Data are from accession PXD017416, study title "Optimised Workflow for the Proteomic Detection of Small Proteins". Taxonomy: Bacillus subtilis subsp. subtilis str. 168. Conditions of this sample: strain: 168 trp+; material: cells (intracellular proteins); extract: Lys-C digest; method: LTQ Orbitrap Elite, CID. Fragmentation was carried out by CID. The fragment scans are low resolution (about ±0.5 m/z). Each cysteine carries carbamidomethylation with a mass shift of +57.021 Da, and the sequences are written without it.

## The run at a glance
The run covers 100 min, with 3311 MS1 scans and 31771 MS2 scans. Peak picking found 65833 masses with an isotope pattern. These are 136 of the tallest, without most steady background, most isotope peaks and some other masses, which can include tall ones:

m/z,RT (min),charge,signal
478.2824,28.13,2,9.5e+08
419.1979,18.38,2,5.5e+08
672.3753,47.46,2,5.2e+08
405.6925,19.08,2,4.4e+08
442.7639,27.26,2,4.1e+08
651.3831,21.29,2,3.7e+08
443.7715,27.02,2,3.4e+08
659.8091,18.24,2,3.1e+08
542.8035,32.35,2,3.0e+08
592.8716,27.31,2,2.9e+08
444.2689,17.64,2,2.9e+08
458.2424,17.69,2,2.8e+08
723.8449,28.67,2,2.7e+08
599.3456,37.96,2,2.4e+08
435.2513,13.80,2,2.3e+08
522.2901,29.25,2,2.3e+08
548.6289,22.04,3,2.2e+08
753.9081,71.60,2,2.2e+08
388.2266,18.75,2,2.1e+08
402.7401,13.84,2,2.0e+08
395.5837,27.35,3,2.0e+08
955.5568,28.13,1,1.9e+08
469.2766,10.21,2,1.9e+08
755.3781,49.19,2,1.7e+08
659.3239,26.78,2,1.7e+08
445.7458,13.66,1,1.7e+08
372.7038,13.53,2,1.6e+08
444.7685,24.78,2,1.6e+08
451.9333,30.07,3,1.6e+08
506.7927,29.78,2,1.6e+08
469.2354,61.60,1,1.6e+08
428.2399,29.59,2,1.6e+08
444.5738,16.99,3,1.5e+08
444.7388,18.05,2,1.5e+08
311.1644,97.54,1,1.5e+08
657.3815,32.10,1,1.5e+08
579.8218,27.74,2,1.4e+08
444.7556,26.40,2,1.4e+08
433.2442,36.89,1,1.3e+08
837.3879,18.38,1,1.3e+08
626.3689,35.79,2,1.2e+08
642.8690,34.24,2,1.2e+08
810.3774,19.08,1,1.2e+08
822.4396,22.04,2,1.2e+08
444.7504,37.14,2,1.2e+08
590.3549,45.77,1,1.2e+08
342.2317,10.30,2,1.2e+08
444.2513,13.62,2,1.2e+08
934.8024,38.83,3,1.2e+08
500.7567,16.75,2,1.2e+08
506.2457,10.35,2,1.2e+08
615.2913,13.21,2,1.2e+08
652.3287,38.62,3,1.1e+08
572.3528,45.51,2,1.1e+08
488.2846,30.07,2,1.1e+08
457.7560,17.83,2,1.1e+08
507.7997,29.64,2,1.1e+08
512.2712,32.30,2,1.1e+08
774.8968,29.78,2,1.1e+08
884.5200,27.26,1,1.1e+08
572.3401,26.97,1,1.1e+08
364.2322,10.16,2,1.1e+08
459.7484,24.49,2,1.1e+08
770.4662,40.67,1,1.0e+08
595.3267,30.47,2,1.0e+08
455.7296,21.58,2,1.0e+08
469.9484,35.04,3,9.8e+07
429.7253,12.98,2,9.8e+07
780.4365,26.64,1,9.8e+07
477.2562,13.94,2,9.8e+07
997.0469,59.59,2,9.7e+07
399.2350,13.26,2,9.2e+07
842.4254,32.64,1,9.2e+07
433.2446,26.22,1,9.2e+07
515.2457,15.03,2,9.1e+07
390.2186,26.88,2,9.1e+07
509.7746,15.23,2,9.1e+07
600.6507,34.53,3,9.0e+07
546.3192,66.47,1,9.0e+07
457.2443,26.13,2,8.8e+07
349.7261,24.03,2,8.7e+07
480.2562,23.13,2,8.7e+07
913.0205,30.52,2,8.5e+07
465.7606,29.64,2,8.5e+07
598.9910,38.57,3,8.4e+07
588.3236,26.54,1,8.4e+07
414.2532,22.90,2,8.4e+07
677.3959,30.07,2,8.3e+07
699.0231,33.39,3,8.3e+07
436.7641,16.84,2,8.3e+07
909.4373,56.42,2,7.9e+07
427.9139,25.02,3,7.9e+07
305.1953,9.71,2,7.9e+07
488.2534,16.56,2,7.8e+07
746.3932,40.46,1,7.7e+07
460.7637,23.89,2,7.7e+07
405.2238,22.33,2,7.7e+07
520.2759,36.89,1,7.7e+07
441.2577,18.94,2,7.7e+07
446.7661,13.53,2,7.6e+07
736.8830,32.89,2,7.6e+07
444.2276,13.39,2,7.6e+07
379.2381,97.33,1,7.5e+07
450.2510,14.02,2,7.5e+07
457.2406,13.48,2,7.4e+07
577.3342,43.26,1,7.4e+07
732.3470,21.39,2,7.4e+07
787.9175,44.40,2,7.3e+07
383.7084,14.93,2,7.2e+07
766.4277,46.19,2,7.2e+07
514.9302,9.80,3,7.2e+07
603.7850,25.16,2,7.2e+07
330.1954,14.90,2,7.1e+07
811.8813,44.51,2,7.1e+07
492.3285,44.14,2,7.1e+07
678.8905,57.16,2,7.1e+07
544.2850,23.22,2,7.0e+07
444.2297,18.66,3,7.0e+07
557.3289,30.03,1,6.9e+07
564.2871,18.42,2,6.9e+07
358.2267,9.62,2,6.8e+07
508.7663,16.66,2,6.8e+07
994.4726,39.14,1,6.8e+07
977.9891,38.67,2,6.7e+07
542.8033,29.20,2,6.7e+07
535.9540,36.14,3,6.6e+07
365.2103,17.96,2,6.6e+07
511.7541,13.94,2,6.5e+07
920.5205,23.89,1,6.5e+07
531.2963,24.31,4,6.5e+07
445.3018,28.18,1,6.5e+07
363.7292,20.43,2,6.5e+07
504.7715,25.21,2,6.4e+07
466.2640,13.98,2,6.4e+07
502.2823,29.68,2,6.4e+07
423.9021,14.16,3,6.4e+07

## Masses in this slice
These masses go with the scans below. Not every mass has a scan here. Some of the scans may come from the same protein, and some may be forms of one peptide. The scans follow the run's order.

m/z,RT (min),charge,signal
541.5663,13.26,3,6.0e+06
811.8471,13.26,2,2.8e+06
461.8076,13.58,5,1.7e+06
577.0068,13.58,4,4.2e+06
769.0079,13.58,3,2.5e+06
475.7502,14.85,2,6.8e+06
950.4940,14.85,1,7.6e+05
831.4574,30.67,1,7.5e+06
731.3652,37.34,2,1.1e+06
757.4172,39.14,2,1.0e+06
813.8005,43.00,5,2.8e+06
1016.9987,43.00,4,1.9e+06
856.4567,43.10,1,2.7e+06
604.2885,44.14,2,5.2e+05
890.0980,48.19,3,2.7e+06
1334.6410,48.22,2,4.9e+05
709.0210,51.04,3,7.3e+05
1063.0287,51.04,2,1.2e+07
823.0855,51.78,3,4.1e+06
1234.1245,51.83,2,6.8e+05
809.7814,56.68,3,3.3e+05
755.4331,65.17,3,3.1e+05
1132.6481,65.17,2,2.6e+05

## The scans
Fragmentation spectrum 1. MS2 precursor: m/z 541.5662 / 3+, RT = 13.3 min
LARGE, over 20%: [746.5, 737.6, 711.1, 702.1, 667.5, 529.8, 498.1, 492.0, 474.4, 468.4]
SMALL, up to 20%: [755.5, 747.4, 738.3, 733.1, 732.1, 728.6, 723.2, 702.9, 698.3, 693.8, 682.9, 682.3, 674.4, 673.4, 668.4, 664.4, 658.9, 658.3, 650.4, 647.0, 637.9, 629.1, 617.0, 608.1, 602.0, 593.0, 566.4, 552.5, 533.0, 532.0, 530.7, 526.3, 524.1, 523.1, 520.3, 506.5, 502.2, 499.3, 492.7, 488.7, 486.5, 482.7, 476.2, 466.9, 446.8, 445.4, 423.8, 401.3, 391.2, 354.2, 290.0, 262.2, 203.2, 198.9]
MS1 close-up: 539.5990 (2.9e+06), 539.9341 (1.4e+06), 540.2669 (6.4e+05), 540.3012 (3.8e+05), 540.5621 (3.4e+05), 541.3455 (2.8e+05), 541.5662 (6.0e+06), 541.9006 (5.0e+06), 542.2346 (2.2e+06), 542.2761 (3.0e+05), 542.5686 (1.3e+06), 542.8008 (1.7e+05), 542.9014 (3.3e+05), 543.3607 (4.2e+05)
Matched peaks:
- 203.2: y2
- 698.3: y7
- 466.9: y9 2+
- 524.1: y10 2+
- 552.5: y11 2+
- 617.0: y12 2+
- 667.5: y13 2+
- 732.1: y14 2+
- 290.0: b2
- 391.2: b3
- 682.3: b12 2+
- 711.1: b13 2+
- 474.4: b13 3+
- 746.5: b14 2+
- 498.1: b14 3+
- 262.2: a2
- 673.4: b12-H2O 2+ or b6-H2O
Call: CETEGNPHTHEAGAL
Certainty: 99%
Source protein: Peptidyl-prolyl cis-trans isomerase B (ppiB, P35137)

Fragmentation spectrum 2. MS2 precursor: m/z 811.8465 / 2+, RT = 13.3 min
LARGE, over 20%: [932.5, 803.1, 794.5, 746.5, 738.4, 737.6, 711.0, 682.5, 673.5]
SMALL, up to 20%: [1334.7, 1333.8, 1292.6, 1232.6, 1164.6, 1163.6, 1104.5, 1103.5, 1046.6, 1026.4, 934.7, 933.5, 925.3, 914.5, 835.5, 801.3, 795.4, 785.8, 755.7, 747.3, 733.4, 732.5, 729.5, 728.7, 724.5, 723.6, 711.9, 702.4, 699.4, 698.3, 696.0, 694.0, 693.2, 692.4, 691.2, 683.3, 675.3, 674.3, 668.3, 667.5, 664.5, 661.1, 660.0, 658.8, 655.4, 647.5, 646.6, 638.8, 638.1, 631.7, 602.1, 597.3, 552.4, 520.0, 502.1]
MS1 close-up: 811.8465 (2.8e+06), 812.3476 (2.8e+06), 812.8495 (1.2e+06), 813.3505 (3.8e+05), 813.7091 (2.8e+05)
The same neutral mass as scan 1, at another charge and at about the same time. Recurring here: scan 1's b12 2+, b13 2+, b14 2+, y7 and y13 2+.
Matched peaks:
- 597.3: y6
- 698.3: y7
- 835.5: y8
- 932.5: y9
- 1046.6: y10
- 1103.5: y11
- 1232.6: y12
- 667.5: y13 2+
- 691.2: b6
- 925.3: b8
- 1026.4: b9
- 1163.6: b10
- 1292.6: b11
- 682.5: b12 2+
- 711.0: b13 2+
- 746.5: b14 2+
- 914.5: y9-H2O
- 502.1: b4-H2O
- 803.1: p-H2O 2+
- 699.4: y7 13C
- 933.5: y9 13C
- 1104.5: y11 13C
- 1164.6: b10 13C
Call: CETEGNPHTHEAGAL
Certainty: 99%
Source protein: Peptidyl-prolyl cis-trans isomerase B (ppiB, P35137)

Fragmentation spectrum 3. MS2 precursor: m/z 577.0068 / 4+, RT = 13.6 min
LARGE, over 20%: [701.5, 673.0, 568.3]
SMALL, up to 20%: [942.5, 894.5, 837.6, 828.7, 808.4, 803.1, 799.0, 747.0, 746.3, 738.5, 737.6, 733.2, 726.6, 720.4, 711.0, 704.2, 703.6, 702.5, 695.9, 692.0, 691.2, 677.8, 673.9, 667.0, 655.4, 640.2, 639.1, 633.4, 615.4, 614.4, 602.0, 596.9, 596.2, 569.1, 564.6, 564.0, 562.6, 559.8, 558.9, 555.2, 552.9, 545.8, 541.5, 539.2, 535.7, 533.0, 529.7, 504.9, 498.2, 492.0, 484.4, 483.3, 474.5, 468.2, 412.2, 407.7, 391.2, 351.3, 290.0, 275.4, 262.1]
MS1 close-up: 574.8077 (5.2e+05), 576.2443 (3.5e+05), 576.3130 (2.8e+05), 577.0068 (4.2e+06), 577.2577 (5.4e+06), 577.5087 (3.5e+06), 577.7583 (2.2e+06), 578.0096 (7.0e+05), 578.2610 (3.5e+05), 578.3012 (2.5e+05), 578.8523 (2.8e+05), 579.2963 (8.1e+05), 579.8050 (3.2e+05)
Compared with scan 1, this peptide measures about 682.32 Da heavier. Recurring here: scan 1's b2, b3 and b14 2+.
Matched peaks:
- 412.2: y4
- 483.3: y5
- 614.4: y6
- 942.5: y10
- 539.2: y16 3+
- 673.0: y20 3+
- 290.0: b2
- 391.2: b3
- 746.3: b14 2+
- 803.1: b15 2+
- 564.6: b16 3+
- 737.6: b14-H2O 2+
- 262.1: a2
- 498.2: b14 3+ or y11-H2O 2+
- 596.2: y18 3+ or y6-H2O
- 701.5: y7 or b20 3+
- 615.4: y6 13C
Call: CETEGNPHTHEAGALSMAHAGK
Certainty: 99%
Source protein: Peptidyl-prolyl cis-trans isomerase B (ppiB, P35137)

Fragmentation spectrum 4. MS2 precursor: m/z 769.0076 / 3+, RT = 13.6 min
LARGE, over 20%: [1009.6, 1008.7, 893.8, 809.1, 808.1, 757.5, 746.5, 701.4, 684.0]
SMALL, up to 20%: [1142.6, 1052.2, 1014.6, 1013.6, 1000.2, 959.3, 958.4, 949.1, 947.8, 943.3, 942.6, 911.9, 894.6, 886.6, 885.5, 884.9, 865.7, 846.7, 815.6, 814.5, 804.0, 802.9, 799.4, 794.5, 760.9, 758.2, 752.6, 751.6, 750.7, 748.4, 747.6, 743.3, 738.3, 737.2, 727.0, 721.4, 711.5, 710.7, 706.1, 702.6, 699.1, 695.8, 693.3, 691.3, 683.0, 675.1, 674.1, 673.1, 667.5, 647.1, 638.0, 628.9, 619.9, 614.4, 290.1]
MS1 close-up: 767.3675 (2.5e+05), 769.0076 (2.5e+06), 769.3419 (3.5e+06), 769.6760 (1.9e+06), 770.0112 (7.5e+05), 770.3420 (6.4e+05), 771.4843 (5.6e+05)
The same neutral mass as scan 3, at another charge and at about the same time. Shared peaks include that scan's b2, b14 2+, b15 2+, y6 and y10.
Matched peaks:
- 614.4: y6
- 701.4: y7
- 814.5: y8
- 885.5: y9
- 942.6: y10
- 1013.6: y11
- 1142.6: y12
- 808.1: y16 2+
- 893.8: y18 2+
- 958.4: y19 2+
- 1008.7: y20 2+
- 290.1: b2
- 691.3: b6
- 647.1: b11 2+
- 710.7: b13 2+
- 746.5: b14 2+
- 802.9: b15 2+
- 846.7: b16 2+
- 911.9: b17 2+
- 949.1: y19-H2O 2+
- 702.6: y7 13C
- 815.6: y8 13C
- 886.6: y9 13C
- 1014.6: y11 13C
Call: CETEGNPHTHEAGALSMAHAGK
Certainty: 99%
Source protein: Peptidyl-prolyl cis-trans isomerase B (ppiB, P35137)

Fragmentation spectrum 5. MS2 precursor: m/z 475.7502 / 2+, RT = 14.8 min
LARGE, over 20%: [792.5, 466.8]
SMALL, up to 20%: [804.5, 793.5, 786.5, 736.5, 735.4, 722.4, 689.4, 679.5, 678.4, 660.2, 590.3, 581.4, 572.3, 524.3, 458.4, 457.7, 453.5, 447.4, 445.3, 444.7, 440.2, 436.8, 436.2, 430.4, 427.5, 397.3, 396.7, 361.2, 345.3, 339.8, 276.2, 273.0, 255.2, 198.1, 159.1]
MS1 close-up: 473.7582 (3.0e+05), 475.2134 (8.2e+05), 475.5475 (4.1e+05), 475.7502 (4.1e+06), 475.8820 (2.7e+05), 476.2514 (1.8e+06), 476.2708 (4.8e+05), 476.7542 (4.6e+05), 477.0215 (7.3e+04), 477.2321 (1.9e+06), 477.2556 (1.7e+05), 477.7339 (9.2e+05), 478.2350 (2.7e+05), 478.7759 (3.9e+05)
Matched peaks:
- 361.2: y3
- 524.3: y4
- 678.4: y6
- 339.8: y6 2+
- 735.4: y7
- 792.5: y8
- 396.7: y8 2+
- 447.4: y9 2+
- 159.1: b2
- 273.0: b4
- 590.3: b7
- 804.5: b9
- 198.1: b3-H2O
- 255.2: b4-H2O
- 572.3: b7-H2O
- 786.5: b9-H2O
- 466.8: p-H2O 2+
- 679.5: y6 13C
- 736.5: y7 13C
- 793.5: y8 13C
Call: GTGGPGYTIK
Certainty: 99%
Source protein: Peptidyl-prolyl cis-trans isomerase B (ppiB, P35137)

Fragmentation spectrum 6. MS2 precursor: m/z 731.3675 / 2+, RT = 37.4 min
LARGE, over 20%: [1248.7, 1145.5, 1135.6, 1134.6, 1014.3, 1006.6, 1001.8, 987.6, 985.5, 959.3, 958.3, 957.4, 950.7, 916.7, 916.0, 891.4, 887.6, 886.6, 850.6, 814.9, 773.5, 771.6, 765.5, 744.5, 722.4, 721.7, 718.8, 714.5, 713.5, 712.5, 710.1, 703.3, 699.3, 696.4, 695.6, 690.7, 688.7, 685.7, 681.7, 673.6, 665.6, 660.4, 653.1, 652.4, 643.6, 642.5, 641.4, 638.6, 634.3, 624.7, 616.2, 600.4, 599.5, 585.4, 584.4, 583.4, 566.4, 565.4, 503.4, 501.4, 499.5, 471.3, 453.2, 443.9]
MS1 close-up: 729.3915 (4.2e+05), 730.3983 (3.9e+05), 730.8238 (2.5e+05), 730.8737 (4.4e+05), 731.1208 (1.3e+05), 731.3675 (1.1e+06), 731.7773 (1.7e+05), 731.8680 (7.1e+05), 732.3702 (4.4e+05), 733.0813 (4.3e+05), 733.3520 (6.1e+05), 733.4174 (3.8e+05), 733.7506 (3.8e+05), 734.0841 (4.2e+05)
Matched peaks: no ion series assigned
Call: none found

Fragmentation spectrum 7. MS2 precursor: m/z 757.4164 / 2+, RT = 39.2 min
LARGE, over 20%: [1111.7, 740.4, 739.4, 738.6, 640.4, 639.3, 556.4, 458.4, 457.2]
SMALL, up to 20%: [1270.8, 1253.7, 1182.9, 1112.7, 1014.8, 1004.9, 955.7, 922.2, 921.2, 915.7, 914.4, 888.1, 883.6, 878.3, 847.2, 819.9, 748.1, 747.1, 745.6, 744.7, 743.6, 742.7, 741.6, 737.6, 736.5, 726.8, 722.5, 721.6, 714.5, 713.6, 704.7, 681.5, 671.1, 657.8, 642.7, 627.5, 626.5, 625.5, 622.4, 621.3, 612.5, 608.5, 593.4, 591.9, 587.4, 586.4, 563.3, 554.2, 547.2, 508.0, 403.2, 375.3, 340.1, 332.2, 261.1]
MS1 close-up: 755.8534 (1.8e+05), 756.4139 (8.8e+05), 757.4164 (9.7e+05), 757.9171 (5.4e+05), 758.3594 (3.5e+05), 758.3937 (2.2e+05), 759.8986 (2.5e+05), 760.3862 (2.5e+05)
Matched peaks:
- 587.4: y5
- 1111.7: y11
- 556.4: y11 2+
- 591.9: y12 2+
- 1253.7: y13
- 261.1: b2
- 332.2: b3
- 403.2: b4
- 1270.8: b13
- 375.3: a4
- 626.5: a7
- 1112.7: y11 13C
Call: FLAAPPGVSSELTPK
Certainty: 99%
Source protein: N-acetyl-gamma-glutamyl-phosphate reductase (argC, P23715)

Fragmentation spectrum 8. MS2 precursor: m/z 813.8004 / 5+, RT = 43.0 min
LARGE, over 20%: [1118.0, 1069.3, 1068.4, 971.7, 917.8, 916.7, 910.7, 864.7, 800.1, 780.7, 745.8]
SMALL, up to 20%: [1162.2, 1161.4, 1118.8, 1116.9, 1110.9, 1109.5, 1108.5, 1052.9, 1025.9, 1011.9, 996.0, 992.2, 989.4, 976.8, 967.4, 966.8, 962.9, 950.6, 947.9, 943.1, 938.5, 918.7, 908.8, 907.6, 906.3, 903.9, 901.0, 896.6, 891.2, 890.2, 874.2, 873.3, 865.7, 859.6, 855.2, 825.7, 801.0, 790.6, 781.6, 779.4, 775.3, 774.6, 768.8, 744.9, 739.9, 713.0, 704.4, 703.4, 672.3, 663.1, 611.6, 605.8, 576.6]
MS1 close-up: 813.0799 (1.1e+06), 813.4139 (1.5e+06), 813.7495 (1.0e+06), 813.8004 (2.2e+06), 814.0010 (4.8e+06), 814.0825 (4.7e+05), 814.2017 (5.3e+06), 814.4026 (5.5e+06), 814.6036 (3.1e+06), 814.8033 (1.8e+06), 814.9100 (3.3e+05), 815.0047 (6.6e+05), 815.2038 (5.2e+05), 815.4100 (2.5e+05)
Matched peaks:
- 780.7: y16 2+
- 916.7: y19 2+
- 611.6: y19 3+
- 1116.9: y23 2+
- 744.9: y23 3+
- 967.4: b9
- 1118.0: b20 2+
- 774.6: b21 3+ or y8-H2O
- 1068.4: b19 2+ or y22 2+
Call: LANEGFYDGLTFHRVIPGFVSQGGCPHGTGTGGPGYTIK
Certainty: 90%
Source protein: Peptidyl-prolyl cis-trans isomerase B (ppiB, P35137)

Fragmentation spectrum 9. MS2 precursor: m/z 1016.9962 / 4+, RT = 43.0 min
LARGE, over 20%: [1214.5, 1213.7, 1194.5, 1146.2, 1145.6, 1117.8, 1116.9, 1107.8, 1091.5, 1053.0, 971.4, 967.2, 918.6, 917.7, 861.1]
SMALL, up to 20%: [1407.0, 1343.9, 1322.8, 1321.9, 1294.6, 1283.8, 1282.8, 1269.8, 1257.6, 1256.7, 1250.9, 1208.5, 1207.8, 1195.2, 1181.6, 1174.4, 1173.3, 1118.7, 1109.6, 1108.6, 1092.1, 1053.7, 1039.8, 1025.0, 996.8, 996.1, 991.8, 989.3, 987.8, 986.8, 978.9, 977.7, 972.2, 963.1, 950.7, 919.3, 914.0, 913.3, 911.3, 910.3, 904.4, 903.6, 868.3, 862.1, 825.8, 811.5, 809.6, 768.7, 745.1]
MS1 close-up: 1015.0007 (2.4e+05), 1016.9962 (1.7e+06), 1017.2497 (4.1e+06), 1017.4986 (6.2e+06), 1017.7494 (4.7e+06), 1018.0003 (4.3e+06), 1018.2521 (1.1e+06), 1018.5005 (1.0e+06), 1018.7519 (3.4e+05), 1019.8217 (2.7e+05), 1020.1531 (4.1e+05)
Matched peaks:
- 1116.9: y23 2+
- 996.1: y29 3+
- 1145.6: y33 3+
- 1194.5: y34 3+
- 1294.6: y37 3+
- 910.3: b8
- 967.2: b9
- 861.1: b15 2+
- 917.7: b16 2+
- 1092.1: b31 3+
- 1213.7: y25-H2O 2+ or y35 3+
- 911.3: b8 13C
Call: LANEGFYDGLTFHRVIPGFVSQGGCPHGTGTGGPGYTIK
Certainty: 90%
Source protein: Peptidyl-prolyl cis-trans isomerase B (ppiB, P35137)

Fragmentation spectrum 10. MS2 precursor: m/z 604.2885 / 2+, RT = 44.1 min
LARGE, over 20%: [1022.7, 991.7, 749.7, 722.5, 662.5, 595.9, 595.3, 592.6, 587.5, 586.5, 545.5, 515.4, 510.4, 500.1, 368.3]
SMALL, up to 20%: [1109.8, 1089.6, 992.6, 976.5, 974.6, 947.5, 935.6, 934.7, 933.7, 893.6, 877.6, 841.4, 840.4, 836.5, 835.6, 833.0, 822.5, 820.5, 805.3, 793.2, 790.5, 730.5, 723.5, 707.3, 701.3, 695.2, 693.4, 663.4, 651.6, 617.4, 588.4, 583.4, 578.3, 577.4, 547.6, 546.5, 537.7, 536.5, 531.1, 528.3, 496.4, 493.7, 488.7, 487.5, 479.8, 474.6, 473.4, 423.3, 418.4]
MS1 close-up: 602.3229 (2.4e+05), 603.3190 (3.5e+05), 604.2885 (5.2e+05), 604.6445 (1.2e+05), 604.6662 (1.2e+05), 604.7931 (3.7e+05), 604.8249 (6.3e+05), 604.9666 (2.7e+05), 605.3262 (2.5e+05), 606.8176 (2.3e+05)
Matched peaks:
- 368.3: y3
- 515.4: y4
- 662.5: y5
- 790.5: y6
- 877.6: y7
- 934.7: y8
- 991.7: y9
- 496.4: y9 2+
- 418.4: b5
- 693.4: b7
- 840.4: b8
- 974.6: y9-NH3
- 528.3: b6-H2O
- 822.5: b8-H2O
- 595.3: p-H2O 2+
- 663.4: y5 13C
- 841.4: b8 13C
- 992.6: y9 13C
Call: DTGGSQFFIVH
Certainty: 99%
Source protein: Peptidyl-prolyl cis-trans isomerase B (ppiB, P35137)

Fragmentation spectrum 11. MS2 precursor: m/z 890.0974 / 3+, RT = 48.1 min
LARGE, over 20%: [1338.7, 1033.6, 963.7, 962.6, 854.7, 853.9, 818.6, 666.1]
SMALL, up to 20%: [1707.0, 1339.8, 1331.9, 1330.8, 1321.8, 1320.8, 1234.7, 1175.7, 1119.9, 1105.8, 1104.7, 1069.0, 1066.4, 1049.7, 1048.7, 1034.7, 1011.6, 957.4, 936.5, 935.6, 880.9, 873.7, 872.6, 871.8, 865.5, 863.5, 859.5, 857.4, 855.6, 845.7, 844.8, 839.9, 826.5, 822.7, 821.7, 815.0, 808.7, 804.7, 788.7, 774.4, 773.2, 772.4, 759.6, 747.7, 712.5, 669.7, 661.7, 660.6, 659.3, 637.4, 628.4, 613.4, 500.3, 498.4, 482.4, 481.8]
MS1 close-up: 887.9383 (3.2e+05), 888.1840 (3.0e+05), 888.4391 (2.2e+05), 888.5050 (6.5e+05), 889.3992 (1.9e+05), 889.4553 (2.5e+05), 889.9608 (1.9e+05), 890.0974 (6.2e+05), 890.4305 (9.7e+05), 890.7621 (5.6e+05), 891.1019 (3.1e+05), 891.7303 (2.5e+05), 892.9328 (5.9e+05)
Matched peaks:
- 865.5: y8
- 962.6: y9
- 481.8: y9 2+
- 1033.6: y10
- 1104.7: y11
- 1330.8: y13
- 666.1: y13 2+
- 747.7: y14 2+
- 1175.7: b10
- 1338.7: b11
- 818.6: b14 2+
- 1707.0: b15
- 853.9: b15 2+
- 859.5: y16-H2O 2+
- 1320.8: b11-H2O
- 963.7: y9 13C
- 1034.7: y10 13C
- 1105.8: y11 13C
- 1331.9: y13 13C
- 1339.8: b11 13C
Call: EDGNKIEFELYPEAAPGTVANFEK
Certainty: 90%
Source protein: Peptidyl-prolyl cis-trans isomerase B (ppiB, P35137)

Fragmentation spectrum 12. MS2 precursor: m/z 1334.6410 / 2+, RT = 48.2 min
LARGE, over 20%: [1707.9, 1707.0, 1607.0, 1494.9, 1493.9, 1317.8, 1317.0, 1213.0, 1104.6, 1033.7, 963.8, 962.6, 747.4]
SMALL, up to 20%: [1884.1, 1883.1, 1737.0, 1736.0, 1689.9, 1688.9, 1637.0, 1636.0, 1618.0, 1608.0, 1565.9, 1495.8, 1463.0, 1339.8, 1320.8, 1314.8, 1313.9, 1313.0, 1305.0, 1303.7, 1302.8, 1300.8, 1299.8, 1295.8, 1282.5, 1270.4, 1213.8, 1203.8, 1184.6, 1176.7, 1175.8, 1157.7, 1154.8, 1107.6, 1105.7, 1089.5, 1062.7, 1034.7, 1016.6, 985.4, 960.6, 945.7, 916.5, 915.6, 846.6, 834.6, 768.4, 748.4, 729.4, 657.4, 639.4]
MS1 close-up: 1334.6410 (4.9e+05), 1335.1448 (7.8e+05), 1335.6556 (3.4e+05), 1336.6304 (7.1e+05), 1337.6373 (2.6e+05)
Same neutral mass as scan 11, in a different charge state and at about the same time. Shared peaks include scan 11's b15, y9, y10, y11 and y14 2+.
Matched peaks:
- 962.6: y9
- 1033.7: y10
- 1104.6: y11
- 1493.9: y14
- 747.4: y14 2+
- 1607.0: y15
- 1736.0: y16
- 1883.1: y17
- 1213.0: y22 2+
- 1270.4: y23 2+
- 657.4: b6
- 1062.7: b9
- 1636.0: b14
- 1707.0: b15
- 639.4: b6-H2O
- 768.4: b7-H2O
- 915.6: b8-H2O
- 916.5: b8-NH3
- 1157.7: b10-H2O
- 1320.8: b11-H2O
- 1688.9: b15-H2O
- 963.8: y9 13C
- 1034.7: y10 13C
- 1105.7: y11 13C
- 1494.9: y14 13C
- 1608.0: y15 13C
- 1637.0: b14 13C
- 1707.9: b15 13C
- 1884.1: y17 13C
Call: EDGNKIEFELYPEAAPGTVANFEK
Certainty: 90%
Source protein: Peptidyl-prolyl cis-trans isomerase B (ppiB, P35137)

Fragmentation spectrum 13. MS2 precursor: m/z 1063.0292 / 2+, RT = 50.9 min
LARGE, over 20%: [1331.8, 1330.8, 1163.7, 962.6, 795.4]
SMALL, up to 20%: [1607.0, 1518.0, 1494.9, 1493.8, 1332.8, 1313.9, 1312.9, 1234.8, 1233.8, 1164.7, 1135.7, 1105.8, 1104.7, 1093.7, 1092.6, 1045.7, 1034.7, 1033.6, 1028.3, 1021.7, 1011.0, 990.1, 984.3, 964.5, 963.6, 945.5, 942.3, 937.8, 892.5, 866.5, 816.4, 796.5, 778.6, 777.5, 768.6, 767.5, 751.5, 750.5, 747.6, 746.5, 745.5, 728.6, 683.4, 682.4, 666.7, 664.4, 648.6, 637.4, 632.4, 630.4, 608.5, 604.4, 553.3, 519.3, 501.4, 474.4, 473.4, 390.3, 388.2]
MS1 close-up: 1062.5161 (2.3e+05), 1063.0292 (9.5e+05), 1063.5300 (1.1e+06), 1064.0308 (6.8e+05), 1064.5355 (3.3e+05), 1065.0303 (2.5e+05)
Against scan 12, this peptide measures about 543.22 Da lighter. Recurring here: that scan's y9, y10, y11 and y14. Shifted by that mass: that scan's b14 to 1092.6 (b9 here), b15 to 1163.7 (b10 here).
Matched peaks:
- 608.5: y5
- 962.6: y9
- 1033.6: y10
- 1104.7: y11
- 1330.8: y13
- 1493.8: y14
- 942.3: y17 2+
- 390.3: b3
- 632.4: b5
- 795.4: b6
- 1092.6: b9
- 1163.7: b10
- 1518.0: b14
- 945.5: y9-NH3
- 1313.9: y13-NH3
- 501.4: b4-H2O
- 777.5: b6-H2O
- 767.5: a6
- 1135.7: a10
- 778.6: b6-H2O 13C
- 796.5: b6 13C
- 963.6: y9 13C
- 1034.7: y10 13C
- 1093.7: b9 13C
- 1105.8: y11 13C
- 1164.7: b10 13C
- 1331.8: y13 13C
- 1494.9: y14 13C
Call: IEFELYPEAAPGTVANFEK
Certainty: 99%
Source protein: Peptidyl-prolyl cis-trans isomerase B (ppiB, P35137)

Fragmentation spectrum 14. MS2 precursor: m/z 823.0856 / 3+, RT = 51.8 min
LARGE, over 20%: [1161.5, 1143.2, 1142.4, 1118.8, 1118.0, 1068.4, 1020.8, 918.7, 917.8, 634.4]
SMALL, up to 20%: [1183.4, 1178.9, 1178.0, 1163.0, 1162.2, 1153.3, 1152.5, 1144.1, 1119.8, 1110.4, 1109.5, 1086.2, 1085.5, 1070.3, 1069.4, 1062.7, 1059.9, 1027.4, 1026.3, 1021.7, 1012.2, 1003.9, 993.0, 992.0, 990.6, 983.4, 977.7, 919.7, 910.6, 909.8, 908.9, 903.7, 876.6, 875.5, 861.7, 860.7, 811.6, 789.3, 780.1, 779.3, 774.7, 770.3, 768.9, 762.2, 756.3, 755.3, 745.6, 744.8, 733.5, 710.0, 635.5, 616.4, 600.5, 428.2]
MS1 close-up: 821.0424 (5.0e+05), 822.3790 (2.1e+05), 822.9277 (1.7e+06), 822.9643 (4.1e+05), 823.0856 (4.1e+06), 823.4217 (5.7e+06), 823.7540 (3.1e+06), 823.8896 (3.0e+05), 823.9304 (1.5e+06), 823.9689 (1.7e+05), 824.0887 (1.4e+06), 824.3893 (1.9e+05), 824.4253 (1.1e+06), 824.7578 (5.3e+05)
Matched peaks:
- 634.4: y6
- 779.3: y14 2+
- 992.0: y17 2+
- 1020.8: y18 2+
- 1085.5: y19 2+
- 1142.4: y20 2+
- 1178.0: y21 2+
- 428.2: b4
- 733.5: b13 2+
- 917.8: b16 2+
- 1068.4: b19 2+
- 1118.0: b20 2+
- 1161.5: b21 2+
- 774.7: b21 3+
- 1152.5: b21-H2O 2+ or b21-NH3 2+
- 635.5: y6 13C
Call: LANEGFYDGLTFHRVIPGFVSQ
Certainty: 99%
Source protein: Peptidyl-prolyl cis-trans isomerase B (ppiB, P35137)

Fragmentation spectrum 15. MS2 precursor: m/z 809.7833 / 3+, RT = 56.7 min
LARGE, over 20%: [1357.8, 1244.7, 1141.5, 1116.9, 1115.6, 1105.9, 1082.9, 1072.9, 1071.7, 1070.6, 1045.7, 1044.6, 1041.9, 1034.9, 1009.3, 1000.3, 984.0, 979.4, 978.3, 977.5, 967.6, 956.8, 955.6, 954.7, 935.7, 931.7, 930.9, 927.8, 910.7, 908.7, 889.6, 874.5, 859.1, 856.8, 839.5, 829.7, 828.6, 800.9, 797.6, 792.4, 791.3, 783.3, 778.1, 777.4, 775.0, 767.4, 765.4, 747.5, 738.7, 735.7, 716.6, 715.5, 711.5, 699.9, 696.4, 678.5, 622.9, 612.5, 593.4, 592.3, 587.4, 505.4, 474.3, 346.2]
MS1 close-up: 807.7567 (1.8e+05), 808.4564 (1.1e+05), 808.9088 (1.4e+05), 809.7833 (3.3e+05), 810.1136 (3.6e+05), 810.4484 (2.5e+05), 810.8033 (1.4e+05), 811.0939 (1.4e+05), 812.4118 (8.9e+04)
Matched peaks:
- 346.2: y3
- 474.3: y4
- 587.4: y5
- 715.5: y6
- 828.6: y7
- 1070.6: y9
- 777.4: y14 2+
- 859.1: y15 2+
- 908.7: y16 2+
- 1072.9: y19 2+
- 612.5: b6
- 711.5: b7
- 874.5: b8
- 931.7: b9
- 1044.6: b10
- 1115.6: b11
- 1244.7: b12
- 622.9: b12 2+
- 1357.8: b13
- 800.9: b15 2+
- 977.5: b18 2+
- 1041.9: b19 2+
- 1105.9: b20 2+
- 1141.5: b21 2+
- 716.6: y6 13C
- 829.7: y7 13C
- 1045.7: b10 13C
- 1071.7: y9 13C
Call: AVIQEAVYGLAELNQLQIQQAK
Certainty: 99%
Source protein: N-acetyl-gamma-glutamyl-phosphate reductase (argC, P23715)

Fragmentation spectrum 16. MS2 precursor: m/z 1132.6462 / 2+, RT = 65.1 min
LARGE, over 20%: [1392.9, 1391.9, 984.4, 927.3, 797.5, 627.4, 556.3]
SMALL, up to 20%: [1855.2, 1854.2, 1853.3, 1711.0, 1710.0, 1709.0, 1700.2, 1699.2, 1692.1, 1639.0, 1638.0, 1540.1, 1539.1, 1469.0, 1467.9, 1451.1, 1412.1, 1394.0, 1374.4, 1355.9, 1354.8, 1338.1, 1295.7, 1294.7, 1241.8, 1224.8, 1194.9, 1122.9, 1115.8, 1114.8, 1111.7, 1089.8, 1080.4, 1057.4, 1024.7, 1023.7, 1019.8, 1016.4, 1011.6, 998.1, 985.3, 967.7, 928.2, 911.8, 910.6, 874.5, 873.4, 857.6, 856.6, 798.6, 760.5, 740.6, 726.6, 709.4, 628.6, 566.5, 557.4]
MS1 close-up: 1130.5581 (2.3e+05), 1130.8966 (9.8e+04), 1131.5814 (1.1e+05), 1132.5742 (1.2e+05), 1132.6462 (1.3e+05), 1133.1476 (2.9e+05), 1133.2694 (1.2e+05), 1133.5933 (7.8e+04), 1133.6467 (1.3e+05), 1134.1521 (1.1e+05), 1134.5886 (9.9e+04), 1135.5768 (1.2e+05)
Matched peaks:
- 556.3: y5
- 627.4: y6
- 740.6: y7
- 797.5: y8
- 910.6: y9
- 1023.7: y10
- 1122.9: y11
- 1294.7: y13
- 1391.9: y14
- 1539.1: y15
- 1699.2: y16
- 1853.3: y18
- 927.3: y18 2+
- 984.4: y19 2+
- 1019.8: y20 2+
- 566.5: b6
- 726.6: b7
- 873.4: b8
- 1241.8: b12
- 1354.8: b13
- 1467.9: b14
- 1638.0: b16
- 1709.0: b17
- 709.4: b7-NH3
- 856.6: b8-NH3
- 1224.8: b12-NH3
- 1692.1: b17-NH3
- 557.4: y5 13C
- 628.6: y6 13C
- 798.6: y8 13C
- 857.6: b8-NH3 13C
- 874.5: b8 13C
- 911.8: y9 13C
- 1024.7: y10 13C
- 1355.9: b13 13C
- 1392.9: y14 13C
- 1469.0: b14 13C
- 1540.1: y15 13C
- 1639.0: b16 13C
- 1700.2: y16 13C
- 1710.0: b17 13C
- 1854.2: y18 13C
Call: LIANPGCFPTAVLLGLAPLAQK
Certainty: 99%
Source protein: N-acetyl-gamma-glutamyl-phosphate reductase (argC, P23715)

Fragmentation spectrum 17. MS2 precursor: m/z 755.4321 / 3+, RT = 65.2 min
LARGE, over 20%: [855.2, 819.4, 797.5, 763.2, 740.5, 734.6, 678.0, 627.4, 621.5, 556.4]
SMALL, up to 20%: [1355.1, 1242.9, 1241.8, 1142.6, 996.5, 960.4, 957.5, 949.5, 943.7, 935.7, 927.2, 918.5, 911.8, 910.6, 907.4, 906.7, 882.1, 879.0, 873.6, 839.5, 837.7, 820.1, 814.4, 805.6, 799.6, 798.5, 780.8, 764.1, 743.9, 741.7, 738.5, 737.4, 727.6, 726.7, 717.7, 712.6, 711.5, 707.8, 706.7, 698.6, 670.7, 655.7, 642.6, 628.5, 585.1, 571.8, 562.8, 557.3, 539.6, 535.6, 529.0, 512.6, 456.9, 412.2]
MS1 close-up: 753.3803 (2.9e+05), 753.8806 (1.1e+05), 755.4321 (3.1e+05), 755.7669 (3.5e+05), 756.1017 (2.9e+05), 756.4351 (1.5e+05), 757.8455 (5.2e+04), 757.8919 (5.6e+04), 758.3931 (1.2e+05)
Same neutral mass as scan 16, in a different charge state and at about the same time. Shared peaks include that scan's b12, y5, y6, y7, y8, y9 and y18 2+.
Matched peaks:
- 556.4: y5
- 627.4: y6
- 740.5: y7
- 797.5: y8
- 910.6: y9
- 927.2: y18 2+
- 412.2: b4
- 1142.6: b11
- 571.8: b11 2+
- 1241.8: b12
- 621.5: b12 2+
- 678.0: b13 2+
- 734.6: b14 2+
- 763.2: b15 2+
- 819.4: b16 2+
- 855.2: b17 2+
- 562.8: b11-H2O 2+
- 557.3: y5 13C
- 628.5: y6 13C
- 741.7: y7 13C
- 798.5: y8 13C
- 1242.9: b12 13C
Call: LIANPGCFPTAVLLGLAPLAQK
Certainty: 90%
Source protein: N-acetyl-gamma-glutamyl-phosphate reductase (argC, P23715)

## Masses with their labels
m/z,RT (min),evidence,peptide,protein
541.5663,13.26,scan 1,CETEGNPHTHEAGAL,ppiB
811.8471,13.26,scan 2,CETEGNPHTHEAGAL,ppiB
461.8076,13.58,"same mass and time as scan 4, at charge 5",CETEGNPHTHEAGALSMAHAGK,ppiB
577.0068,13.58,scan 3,CETEGNPHTHEAGALSMAHAGK,ppiB
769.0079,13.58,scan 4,CETEGNPHTHEAGALSMAHAGK,ppiB
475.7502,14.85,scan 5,GTGGPGYTIK,ppiB
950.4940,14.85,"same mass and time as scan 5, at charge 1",GTGGPGYTIK,ppiB
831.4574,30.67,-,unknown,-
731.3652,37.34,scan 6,unknown,-
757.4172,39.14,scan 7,FLAAPPGVSSELTPK,argC
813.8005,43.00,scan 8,LANEGFYDGLTFHRVIPGFVSQGGCPHGTGTGGPGYTIK,ppiB
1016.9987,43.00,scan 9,LANEGFYDGLTFHRVIPGFVSQGGCPHGTGTGGPGYTIK,ppiB
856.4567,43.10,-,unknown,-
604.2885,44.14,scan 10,DTGGSQFFIVH,ppiB
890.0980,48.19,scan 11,EDGNKIEFELYPEAAPGTVANFEK,ppiB
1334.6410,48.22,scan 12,EDGNKIEFELYPEAAPGTVANFEK,ppiB
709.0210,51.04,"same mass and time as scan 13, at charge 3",IEFELYPEAAPGTVANFEK,ppiB
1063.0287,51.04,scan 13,IEFELYPEAAPGTVANFEK,ppiB
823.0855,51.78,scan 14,LANEGFYDGLTFHRVIPGFVSQ,ppiB
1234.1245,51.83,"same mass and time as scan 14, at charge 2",LANEGFYDGLTFHRVIPGFVSQ,ppiB
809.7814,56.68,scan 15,AVIQEAVYGLAELNQLQIQQAK,argC
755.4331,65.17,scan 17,LIANPGCFPTAVLLGLAPLAQK,argC
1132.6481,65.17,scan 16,LIANPGCFPTAVLLGLAPLAQK,argC

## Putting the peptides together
- Scans 1, 2, 3, 4, 5, 8, 9, 10, 11, 12, 13 and 14: 8 peptides of Peptidyl-prolyl cis-trans isomerase B (ppiB, P35137). These scans cover residues 9-104 of its 143 residues.
- Scans 7, 15, 16 and 17: 3 peptides of N-acetyl-gamma-glutamyl-phosphate reductase (argC, P23715). These scans cover residues 72-86 and 121-164 of its 345 residues.